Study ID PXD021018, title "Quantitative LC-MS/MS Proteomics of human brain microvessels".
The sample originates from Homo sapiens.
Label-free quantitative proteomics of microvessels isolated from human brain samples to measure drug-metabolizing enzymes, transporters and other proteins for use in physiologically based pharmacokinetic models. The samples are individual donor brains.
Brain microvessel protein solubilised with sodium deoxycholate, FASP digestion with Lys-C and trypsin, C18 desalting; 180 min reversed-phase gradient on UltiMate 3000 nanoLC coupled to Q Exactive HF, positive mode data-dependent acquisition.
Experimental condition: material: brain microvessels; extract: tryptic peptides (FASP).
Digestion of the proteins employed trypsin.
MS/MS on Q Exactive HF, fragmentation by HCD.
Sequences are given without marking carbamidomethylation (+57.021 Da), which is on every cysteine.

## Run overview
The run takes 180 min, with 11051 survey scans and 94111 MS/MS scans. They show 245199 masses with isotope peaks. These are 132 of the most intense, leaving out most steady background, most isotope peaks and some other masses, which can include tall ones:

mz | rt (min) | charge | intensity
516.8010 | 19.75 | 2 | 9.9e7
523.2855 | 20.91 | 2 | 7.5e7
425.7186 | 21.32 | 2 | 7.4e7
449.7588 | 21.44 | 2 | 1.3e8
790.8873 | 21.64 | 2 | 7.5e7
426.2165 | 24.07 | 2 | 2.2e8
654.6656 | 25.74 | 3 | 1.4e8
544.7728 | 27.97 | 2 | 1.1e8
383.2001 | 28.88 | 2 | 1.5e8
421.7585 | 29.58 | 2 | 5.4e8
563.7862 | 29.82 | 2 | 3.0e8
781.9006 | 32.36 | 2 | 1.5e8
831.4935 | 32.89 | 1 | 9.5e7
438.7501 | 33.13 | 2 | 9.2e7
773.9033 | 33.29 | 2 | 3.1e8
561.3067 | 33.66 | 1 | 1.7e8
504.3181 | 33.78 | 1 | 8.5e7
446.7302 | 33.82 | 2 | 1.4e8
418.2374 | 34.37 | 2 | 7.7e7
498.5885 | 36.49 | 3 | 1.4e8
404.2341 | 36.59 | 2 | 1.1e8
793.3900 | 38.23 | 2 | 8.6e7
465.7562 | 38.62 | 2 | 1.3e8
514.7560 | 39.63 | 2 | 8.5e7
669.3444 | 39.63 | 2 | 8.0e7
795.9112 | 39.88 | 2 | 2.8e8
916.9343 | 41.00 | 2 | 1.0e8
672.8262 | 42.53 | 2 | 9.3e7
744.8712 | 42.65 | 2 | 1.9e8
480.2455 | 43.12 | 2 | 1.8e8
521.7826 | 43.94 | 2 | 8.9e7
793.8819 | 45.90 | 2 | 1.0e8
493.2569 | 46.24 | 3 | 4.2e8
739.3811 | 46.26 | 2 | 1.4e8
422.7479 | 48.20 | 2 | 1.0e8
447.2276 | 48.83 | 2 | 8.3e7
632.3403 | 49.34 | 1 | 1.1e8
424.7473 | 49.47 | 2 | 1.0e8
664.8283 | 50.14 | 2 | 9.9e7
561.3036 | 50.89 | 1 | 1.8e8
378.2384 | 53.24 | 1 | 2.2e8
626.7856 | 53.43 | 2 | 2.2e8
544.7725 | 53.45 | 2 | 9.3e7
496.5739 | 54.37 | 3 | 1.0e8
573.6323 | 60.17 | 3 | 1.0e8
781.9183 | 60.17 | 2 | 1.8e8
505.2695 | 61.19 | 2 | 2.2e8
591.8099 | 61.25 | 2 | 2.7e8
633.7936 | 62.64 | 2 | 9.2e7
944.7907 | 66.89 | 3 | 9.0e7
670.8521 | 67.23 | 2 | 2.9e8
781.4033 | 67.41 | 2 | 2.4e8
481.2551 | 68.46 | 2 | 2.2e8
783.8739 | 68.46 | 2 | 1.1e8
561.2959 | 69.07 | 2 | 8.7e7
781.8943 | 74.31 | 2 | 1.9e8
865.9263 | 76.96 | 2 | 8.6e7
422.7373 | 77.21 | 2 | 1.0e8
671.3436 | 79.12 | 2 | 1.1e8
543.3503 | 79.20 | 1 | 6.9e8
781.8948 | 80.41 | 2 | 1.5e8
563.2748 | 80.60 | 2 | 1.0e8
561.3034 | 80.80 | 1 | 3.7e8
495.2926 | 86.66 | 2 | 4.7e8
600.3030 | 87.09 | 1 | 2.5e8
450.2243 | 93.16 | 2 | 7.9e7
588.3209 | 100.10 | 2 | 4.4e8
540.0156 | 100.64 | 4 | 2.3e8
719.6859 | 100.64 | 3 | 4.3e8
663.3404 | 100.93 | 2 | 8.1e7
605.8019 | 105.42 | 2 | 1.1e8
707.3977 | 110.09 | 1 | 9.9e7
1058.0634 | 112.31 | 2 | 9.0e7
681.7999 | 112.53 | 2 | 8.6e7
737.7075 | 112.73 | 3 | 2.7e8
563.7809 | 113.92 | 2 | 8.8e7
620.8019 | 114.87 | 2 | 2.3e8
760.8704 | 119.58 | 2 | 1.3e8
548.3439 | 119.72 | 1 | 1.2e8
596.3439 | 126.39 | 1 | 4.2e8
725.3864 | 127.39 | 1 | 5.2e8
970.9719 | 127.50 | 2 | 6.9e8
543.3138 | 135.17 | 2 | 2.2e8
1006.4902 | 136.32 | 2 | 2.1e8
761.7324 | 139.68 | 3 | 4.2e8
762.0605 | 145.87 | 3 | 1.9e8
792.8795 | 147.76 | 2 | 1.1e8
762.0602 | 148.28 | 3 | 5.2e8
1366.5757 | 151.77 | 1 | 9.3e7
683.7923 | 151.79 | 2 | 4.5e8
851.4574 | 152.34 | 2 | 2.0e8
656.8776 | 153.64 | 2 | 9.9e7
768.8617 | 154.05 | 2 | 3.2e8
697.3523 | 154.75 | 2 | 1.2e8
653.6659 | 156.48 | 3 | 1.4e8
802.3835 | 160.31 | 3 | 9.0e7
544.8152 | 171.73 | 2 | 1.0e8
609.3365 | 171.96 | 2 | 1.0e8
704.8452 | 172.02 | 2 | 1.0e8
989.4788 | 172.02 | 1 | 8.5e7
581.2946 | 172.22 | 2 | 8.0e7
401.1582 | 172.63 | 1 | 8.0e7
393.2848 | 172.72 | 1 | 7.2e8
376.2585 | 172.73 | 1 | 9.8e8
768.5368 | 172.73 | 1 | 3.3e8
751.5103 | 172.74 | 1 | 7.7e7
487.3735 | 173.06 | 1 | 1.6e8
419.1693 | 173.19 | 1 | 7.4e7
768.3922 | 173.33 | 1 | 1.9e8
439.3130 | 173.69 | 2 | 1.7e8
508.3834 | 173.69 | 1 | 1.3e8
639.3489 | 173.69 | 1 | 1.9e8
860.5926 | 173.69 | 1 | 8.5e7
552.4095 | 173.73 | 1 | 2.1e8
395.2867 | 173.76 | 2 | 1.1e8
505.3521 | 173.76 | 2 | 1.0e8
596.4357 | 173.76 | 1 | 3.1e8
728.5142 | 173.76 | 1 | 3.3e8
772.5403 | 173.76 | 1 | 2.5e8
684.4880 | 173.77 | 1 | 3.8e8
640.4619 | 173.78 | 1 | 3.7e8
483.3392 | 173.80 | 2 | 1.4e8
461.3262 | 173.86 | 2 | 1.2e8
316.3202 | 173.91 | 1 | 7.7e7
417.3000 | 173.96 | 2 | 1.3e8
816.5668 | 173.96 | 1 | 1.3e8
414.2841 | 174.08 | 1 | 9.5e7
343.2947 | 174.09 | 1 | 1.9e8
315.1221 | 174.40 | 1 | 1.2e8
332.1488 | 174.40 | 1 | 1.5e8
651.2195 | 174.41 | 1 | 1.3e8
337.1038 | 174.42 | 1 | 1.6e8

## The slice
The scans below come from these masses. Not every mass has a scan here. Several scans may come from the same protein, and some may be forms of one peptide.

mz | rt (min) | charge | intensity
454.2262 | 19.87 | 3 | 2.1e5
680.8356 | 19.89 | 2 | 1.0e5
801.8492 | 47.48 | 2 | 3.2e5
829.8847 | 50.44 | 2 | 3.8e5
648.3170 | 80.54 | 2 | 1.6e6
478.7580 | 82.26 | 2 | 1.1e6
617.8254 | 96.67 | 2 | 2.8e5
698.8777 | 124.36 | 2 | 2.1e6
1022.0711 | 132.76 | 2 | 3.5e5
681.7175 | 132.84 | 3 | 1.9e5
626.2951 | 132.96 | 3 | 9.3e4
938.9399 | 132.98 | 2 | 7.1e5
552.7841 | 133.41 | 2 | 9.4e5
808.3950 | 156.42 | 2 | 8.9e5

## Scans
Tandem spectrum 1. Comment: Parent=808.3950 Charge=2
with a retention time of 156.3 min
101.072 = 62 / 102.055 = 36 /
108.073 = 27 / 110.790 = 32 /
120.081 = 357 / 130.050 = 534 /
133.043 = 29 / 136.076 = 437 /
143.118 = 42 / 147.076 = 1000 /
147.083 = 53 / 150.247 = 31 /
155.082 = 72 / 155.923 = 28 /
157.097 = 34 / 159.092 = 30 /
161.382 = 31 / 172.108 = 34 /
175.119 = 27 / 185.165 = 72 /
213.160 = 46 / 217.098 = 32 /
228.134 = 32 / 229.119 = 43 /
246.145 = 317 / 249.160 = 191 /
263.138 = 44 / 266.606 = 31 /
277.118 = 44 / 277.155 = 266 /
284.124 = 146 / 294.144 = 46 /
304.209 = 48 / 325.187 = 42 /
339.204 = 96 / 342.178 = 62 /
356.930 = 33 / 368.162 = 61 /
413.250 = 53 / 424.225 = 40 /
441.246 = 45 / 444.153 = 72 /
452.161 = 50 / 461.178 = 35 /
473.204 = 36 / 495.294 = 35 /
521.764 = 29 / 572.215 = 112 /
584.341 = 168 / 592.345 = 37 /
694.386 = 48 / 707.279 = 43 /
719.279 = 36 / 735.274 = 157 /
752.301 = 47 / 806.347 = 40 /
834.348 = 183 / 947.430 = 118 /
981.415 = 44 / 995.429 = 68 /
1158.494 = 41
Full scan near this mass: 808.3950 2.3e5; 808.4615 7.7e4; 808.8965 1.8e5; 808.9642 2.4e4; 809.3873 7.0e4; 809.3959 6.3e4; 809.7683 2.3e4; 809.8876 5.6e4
Leading candidate: YLFPGECQYVLVQ
Reliability: very high, 99%
Protein: von Willebrand factor (VWF, P04275)
Fragment ions: 147.076 (y1), 130.050 (y1-NH3), 136.076 (immonium Y), 120.081 (immonium F), 246.145 (y2), 277.155 (b2), 249.160 (a2), 735.274 (int. PGECQY), 284.124 (int. PGE), 572.215 (int. PGECQ), 185.165 (int. VL-CO), 444.153 (int. PGEC), 155.082 (int. PG), 995.429 (b8), 101.072 (immonium Q), 452.161 (int. CQY), 213.160 (int. VL), 263.138 (int. YV), 229.119 (y2-NH3), 1158.494 (b9), 424.225 (b3), 102.055 (immonium E), 228.134 (y2-H2O), 133.043 (immonium C(cam))

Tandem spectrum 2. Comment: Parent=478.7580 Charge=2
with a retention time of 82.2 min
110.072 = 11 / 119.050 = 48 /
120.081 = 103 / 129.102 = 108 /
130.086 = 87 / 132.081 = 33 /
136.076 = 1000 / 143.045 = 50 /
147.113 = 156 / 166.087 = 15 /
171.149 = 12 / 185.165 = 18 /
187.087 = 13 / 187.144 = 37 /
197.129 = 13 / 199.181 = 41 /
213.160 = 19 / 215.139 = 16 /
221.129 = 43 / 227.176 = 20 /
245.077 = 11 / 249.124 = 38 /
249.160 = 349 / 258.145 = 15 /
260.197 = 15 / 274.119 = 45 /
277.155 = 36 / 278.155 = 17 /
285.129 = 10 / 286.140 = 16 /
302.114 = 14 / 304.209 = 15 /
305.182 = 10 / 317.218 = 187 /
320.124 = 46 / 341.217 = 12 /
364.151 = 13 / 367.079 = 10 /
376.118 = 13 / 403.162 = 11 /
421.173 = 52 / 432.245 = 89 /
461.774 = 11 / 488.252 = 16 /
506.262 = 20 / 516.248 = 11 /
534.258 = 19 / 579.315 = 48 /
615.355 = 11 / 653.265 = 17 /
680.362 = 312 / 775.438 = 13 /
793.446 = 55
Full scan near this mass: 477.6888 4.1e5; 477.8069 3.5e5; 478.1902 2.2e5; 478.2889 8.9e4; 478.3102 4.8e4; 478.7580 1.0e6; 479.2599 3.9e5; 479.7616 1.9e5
Leading candidate: YLTFDGLK
Reliability: very high, 99%
Protein: von Willebrand factor (VWF, P04275)
Fragment ions: 136.076 (immonium Y), 249.160 (a2), 680.362 (y6), 317.218 (y3), 147.113 (y1), 129.102 (y1-H2O), 120.081 (immonium F), 432.245 (y4), 130.086 (y1-NH3), 793.446 (y7), 421.173 (int. TFDG), 579.315 (y5), 320.124 (int. FDG), 221.129 (int. TF-CO), 249.124 (int. TF), 187.144 (int. LT-CO), 277.155 (b2), 215.139 (int. LT), 286.140 (int. DGL), 260.197 (y2), 364.151 (int. TFD), 197.129 (int. LT-H2O), 775.438 (y7-H2O)

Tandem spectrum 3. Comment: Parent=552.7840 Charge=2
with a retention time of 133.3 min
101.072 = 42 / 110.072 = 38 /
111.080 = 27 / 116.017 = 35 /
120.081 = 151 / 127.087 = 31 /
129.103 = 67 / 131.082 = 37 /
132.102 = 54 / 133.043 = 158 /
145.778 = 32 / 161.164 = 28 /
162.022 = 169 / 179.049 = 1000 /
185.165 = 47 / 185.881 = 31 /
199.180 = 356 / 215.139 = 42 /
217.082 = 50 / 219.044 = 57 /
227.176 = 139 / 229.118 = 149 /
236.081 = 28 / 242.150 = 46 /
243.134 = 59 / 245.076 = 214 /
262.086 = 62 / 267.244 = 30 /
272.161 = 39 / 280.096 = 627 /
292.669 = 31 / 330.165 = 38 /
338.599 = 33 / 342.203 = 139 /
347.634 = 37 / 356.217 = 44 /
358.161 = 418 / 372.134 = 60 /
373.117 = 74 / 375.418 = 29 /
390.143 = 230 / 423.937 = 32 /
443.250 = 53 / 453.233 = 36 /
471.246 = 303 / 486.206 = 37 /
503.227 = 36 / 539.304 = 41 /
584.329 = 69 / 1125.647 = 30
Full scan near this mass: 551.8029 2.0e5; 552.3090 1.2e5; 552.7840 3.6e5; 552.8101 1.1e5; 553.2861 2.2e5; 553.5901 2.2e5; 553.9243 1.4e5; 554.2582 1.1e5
Leading candidate: ILDELLQTC
Reliability: very high, 99%
Protein: von Willebrand factor (VWF, P04275)
Fragment ions: 179.049 (y1), 280.096 (y2), 358.161 (int. LDE), 199.180 (a2), 471.246 (b4), 390.143 (y3-H2O), 245.076 (int. DE), 133.043 (immonium C(cam)), 229.118 (int. LD), 342.203 (b3), 227.176 (b2), 584.329 (b5), 262.086 (y2-H2O), 243.134 (int. EL), 443.250 (a4), 217.082 (int. DE-CO), 242.150 (int. LQ), 356.217 (int. ELL), 215.139 (int. EL-CO), 101.072 (immonium Q), 453.233 (b4-H2O), 503.227 (y4-H2O)

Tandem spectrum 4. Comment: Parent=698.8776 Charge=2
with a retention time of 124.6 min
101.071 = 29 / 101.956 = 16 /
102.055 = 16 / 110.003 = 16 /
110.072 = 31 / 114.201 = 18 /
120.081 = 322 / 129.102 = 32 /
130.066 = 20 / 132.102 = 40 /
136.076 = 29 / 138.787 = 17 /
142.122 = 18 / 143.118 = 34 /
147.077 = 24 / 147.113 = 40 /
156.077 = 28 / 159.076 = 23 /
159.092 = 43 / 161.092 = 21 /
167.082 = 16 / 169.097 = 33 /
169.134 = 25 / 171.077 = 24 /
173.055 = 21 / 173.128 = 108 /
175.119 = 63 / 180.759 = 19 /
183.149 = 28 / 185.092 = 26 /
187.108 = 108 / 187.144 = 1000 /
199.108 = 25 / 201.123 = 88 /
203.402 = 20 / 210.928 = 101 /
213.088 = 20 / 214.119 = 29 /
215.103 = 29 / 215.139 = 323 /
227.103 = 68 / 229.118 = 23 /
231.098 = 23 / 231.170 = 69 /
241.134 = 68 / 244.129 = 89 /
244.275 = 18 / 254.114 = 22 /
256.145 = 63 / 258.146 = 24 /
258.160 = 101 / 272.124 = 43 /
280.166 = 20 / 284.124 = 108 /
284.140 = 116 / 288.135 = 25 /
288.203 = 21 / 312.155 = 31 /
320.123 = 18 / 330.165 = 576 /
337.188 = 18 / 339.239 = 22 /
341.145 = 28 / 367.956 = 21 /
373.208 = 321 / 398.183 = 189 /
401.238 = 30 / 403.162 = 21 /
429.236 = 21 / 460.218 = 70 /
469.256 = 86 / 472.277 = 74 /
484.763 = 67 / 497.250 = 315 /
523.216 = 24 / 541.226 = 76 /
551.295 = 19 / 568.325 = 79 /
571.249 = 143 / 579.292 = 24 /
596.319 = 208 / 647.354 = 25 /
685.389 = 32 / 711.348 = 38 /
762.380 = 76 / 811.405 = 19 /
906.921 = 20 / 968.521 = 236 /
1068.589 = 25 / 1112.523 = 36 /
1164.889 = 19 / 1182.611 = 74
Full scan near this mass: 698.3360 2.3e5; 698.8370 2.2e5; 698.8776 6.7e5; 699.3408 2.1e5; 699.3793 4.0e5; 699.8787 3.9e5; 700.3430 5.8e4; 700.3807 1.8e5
Leading candidate: TIDVPWNVVPEK
Reliability: very high, 99%
Protein: von Willebrand factor (VWF, P04275)
Fragment ions: 187.144 (a2), 330.165 (b3), 215.139 (b2), 373.208 (y3), 497.250 (int. VPWN), 968.521 (y8), 596.319 (int. PWNVV), 398.183 (int. PWN), 284.140 (int. PW), 187.108 (int. DV-CO), 201.123 (int. ID-CO), 472.277 (y4), 1182.611 (y10), 227.103 (int. PE), 484.763 (y8++), 256.145 (int. PW-CO), 159.092 (immonium W), 147.113 (y1), 685.389 (y6), 129.102 (y1-H2O), 312.155 (b3-H2O), 401.238 (a4), 215.103 (int. DV), 214.119 (int. NV), 199.108 (int. PE-CO), 258.146 (y2-H2O), 229.118 (int. ID), 429.236 (b4), 102.055 (immonium E)

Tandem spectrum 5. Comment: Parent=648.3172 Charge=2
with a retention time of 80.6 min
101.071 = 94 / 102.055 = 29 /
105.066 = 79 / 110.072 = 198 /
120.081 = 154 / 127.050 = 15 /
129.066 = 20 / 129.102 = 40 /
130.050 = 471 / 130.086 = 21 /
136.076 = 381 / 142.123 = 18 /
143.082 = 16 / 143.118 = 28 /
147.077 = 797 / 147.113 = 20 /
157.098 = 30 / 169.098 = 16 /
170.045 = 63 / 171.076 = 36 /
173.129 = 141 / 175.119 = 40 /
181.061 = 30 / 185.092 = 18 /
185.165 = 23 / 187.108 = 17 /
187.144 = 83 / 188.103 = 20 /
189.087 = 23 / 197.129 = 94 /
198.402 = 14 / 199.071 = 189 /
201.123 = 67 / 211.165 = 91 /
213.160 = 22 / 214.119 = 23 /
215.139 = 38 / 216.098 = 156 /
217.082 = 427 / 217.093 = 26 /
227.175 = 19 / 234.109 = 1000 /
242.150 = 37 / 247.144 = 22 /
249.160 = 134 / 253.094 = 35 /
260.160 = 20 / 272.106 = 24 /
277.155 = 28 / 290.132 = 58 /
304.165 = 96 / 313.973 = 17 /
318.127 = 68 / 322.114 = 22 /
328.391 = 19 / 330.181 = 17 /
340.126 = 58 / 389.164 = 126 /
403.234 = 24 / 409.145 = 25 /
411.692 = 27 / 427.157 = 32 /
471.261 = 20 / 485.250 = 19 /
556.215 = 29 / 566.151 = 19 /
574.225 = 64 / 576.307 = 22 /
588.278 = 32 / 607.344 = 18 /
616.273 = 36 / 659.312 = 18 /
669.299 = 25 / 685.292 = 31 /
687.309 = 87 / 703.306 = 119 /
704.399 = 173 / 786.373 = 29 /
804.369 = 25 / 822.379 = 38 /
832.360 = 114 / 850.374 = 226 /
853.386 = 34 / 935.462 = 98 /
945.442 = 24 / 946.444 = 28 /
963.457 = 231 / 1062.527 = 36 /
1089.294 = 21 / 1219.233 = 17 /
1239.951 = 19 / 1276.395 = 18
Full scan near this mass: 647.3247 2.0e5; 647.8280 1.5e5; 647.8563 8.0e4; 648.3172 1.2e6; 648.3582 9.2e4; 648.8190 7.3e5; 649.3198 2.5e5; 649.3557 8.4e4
Leading candidate: YLSDHSFLVSQ
Reliability: very high, 98%
Protein: von Willebrand factor (VWF, P04275)
Fragment ions: 234.109 (y2), 147.077 (y1), 130.050 (y1-NH3), 217.082 (y2-NH3), 136.076 (immonium Y), 963.457 (b8), 850.374 (b7), 110.072 (immonium H), 216.098 (y2-H2O), 120.081 (immonium F), 173.129 (int. LS-CO), 249.160 (a2), 703.306 (b6), 832.360 (b7-H2O), 935.462 (a8), 101.071 (immonium Q), 201.123 (int. LS), 340.126 (int. SDH), 822.379 (a7), 616.273 (b5), 1062.527 (b9), 253.094 (int. DH), 427.157 (int. SDHS), 588.278 (a5), 685.292 (b6-H2O), 277.155 (b2), 946.444 (b8-H2O M+1), 945.442 (b8-H2O), 185.165 (int. LV-CO), 213.160 (int. LV), 322.114 (int. SDH-H2O), 576.307 (y5-NH3), 129.066 (y1-H2O), 485.250 (int. HSFL), 187.108 (int. VS), 169.098 (int. VS-H2O)

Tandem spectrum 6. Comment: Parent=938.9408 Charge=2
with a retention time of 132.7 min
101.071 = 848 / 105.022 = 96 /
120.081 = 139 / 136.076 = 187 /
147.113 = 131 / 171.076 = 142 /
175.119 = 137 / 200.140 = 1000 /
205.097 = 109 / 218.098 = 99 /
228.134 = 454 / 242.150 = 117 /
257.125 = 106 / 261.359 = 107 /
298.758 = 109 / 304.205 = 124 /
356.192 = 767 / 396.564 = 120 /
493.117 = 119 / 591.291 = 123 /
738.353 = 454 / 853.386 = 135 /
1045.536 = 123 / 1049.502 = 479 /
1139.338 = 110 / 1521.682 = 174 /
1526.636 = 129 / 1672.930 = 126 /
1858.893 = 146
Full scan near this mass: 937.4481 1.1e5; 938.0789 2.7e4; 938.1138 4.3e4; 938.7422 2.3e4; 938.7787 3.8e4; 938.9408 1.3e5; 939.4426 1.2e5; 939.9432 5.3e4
Leading candidate: NLQVEEDPVDFGNSWK
Reliability: high, 90%
Protein: von Willebrand factor (VWF, P04275)
Fragment ions: 200.140 (a2), 101.071 (immonium Q), 356.192 (b3), 1049.502 (y9), 228.134 (b2), 738.353 (y6), 1521.682 (y13), 120.081 (immonium F), 853.386 (y7), 147.113 (y1), 591.291 (y5), 242.150 (int. LQ), 205.097 (int. FG)

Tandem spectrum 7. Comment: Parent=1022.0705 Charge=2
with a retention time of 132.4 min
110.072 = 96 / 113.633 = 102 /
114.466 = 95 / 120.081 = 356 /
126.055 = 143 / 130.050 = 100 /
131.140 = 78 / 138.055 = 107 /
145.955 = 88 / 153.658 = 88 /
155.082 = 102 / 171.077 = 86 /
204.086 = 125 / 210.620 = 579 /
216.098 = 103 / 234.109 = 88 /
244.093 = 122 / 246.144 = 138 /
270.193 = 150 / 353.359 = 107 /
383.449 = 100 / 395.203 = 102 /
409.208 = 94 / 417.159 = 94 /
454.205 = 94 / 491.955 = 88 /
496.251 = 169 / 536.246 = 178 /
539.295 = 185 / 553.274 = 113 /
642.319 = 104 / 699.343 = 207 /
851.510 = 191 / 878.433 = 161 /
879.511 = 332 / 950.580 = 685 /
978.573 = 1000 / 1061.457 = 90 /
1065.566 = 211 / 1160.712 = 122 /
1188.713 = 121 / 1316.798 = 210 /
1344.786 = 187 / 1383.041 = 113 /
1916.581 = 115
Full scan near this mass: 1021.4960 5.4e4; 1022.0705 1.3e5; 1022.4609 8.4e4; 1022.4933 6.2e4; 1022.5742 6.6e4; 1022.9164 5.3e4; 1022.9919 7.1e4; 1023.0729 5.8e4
Leading candidate: RLPGDIQVVPIGVGPNANVQ
Reliability: high, 90%
Protein: von Willebrand factor (VWF, P04275)
Fragment ions: 978.573 (b9), 950.580 (a9), 879.511 (b8), 1065.566 (y11), 1316.798 (a13), 699.343 (y7), 851.510 (a8), 1344.786 (b13), 539.295 (b5), 496.251 (int. PNANV), 270.193 (b2), 246.144 (y2), 1160.712 (a11), 1188.713 (b11), 642.319 (y6), 130.050 (y1-NH3)

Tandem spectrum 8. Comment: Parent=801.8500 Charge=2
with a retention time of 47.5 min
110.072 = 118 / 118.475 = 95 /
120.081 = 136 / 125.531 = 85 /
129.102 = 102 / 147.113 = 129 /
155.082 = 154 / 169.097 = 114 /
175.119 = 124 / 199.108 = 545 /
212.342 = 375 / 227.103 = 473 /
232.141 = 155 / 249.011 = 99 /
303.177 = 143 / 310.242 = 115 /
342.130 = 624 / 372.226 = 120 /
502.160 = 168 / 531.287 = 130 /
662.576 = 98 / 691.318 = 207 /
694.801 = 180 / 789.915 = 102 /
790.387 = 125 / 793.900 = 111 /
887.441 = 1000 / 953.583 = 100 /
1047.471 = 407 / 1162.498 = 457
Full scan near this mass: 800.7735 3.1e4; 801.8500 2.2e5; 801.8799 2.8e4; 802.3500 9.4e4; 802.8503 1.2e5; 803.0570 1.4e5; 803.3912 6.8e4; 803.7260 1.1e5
Leading candidate: VDPEDCPVCEVAGR
Reliability: very high, 99%
Protein: von Willebrand factor (VWF, P04275)
Fragment ions: 887.441 (y8), 342.130 (int. DPE), 199.108 (int. PE-CO), 227.103 (int. PE), 1162.498 (y10), 1047.471 (y9), 691.318 (y6), 694.801 (y12++), 502.160 (int. PEDC), 232.141 (y2), 303.177 (y3), 531.287 (y5), 790.387 (y7), 175.119 (y1)

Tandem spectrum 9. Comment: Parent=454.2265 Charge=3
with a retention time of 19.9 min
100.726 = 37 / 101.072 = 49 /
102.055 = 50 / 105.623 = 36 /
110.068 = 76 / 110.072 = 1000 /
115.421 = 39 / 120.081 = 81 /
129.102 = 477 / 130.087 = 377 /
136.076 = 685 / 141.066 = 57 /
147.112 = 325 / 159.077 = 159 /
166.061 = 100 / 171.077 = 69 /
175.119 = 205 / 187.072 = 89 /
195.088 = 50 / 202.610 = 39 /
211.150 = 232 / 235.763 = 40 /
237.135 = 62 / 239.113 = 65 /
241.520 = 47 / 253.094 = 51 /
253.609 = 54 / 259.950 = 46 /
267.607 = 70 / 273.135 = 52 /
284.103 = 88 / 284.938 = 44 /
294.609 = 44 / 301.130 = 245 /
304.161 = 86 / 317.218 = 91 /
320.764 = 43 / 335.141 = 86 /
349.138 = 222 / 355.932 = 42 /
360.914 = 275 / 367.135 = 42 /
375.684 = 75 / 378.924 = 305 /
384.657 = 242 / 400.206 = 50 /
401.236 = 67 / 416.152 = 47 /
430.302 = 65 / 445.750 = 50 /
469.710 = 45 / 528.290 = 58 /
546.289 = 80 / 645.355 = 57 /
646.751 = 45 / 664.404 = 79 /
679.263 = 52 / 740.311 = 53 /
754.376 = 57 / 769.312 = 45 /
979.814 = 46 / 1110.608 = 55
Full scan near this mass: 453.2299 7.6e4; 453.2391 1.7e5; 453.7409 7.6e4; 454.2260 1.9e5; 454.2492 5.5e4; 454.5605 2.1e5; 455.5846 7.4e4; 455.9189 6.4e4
Leading candidate: YHDGSHAYIGLK
Reliability: very high, 99%
Protein: von Willebrand factor (VWF, P04275)
Fragment ions: 110.072 (immonium H), 136.076 (immonium Y), 129.102 (y1-H2O), 130.087 (y1-NH3), 147.112 (y1), 301.130 (b2), 384.657 (b7++), 349.138 (b6++), 317.218 (y3), 664.404 (y6), 401.236 (y7++), 430.302 (y4), 679.263 (b6-H2O), 273.135 (a2), 253.094 (int. HD), 416.152 (b3)

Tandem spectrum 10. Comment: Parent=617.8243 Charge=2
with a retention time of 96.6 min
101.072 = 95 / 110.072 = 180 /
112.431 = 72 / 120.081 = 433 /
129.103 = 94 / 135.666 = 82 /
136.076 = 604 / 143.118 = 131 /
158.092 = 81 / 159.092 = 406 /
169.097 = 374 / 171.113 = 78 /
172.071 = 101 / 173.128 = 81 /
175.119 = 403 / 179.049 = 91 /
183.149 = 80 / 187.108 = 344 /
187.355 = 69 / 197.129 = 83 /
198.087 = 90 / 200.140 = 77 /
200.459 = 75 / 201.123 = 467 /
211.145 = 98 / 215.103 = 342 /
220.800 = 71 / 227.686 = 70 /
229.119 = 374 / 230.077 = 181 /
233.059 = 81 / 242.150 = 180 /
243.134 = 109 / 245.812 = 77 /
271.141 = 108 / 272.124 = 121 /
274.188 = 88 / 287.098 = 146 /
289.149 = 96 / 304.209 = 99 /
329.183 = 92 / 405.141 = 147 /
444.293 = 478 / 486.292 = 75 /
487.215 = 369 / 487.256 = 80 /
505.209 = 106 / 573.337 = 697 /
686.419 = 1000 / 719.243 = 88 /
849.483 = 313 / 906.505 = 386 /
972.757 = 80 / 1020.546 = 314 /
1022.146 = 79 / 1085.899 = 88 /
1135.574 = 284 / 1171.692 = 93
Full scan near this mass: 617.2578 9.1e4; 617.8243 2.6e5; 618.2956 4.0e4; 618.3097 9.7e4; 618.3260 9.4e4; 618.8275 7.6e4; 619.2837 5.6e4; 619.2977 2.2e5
Leading candidate: VDNGYLEGLVR
Reliability: very high, 99%
Protein: V-type proton ATPase subunit d 1 (ATP6V0D1, P61421)
Fragment ions: 686.419 (y6), 573.337 (y5), 136.076 (immonium Y), 444.293 (y4), 175.119 (y1), 906.505 (y8), 187.108 (a2), 215.103 (b2), 1020.546 (y9), 849.483 (y7), 1135.574 (y10), 230.077 (int. DN), 287.098 (int. DNG), 143.118 (int. GL-CO), 243.134 (int. LE), 172.071 (int. NG), 274.188 (y2), 158.092 (y1-NH3), 171.113 (int. GL)

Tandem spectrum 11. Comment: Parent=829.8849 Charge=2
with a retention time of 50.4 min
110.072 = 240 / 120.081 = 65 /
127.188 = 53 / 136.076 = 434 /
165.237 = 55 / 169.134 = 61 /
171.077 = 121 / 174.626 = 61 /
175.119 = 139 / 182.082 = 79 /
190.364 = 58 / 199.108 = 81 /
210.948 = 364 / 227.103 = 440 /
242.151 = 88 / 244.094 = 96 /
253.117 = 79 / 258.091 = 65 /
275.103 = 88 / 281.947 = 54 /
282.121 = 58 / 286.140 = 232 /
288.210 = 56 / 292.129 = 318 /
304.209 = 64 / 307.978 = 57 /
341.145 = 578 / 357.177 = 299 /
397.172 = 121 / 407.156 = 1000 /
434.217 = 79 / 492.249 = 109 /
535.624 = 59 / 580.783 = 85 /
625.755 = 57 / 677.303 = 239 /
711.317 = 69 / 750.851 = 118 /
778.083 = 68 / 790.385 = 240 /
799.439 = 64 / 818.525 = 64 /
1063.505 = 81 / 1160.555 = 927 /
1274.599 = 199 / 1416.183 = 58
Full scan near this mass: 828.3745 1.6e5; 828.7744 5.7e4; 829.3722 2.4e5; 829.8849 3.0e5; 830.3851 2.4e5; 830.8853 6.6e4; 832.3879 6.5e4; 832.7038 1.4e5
Leading candidate: ASPENPCLINECVR
Reliability: very high, 99%
Protein: von Willebrand factor (VWF, P04275)
Fragment ions: 1160.555 (y9), 341.145 (int. PEN), 357.177 (int. INE), 790.385 (y6), 677.303 (y5), 1274.599 (y10), 175.119 (y1), 750.851 (y12++), 580.783 (y9++), 1063.505 (y8), 434.217 (y3), 711.317 (int. PENPCL)

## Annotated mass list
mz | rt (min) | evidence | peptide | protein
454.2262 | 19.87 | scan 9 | YHDGSHAYIGLK | VWF
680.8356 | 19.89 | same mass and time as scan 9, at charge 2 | YHDGSHAYIGLK | VWF
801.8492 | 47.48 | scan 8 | VDPEDCPVCEVAGR | VWF
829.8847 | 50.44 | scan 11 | ASPENPCLINECVR | VWF
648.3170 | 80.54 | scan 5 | YLSDHSFLVSQ | VWF
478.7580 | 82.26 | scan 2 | YLTFDGLK | VWF
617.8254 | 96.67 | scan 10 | VDNGYLEGLVR | ATP6V0D1
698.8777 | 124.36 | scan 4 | TIDVPWNVVPEK | VWF
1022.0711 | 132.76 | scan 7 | RLPGDIQVVPIGVGPNANVQ | VWF
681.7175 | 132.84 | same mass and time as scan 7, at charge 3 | RLPGDIQVVPIGVGPNANVQ | VWF
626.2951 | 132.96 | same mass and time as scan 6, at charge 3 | NLQVEEDPVDFGNSWK | VWF
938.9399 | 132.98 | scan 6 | NLQVEEDPVDFGNSWK | VWF
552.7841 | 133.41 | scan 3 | ILDELLQTC | VWF
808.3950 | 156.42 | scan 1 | YLFPGECQYVLVQ | VWF

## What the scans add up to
- Scans 1, 2, 3, 4, 5, 6, 7, 8, 9 and 11: 10 peptides of von Willebrand factor (VWF, P04275). These scans cover residues 875-895, 1011-1026, 1182-1204, 1321-1332, 1584-1594, 1618-1637, 1740-1751 and 2522-2535 of its 2813 residues.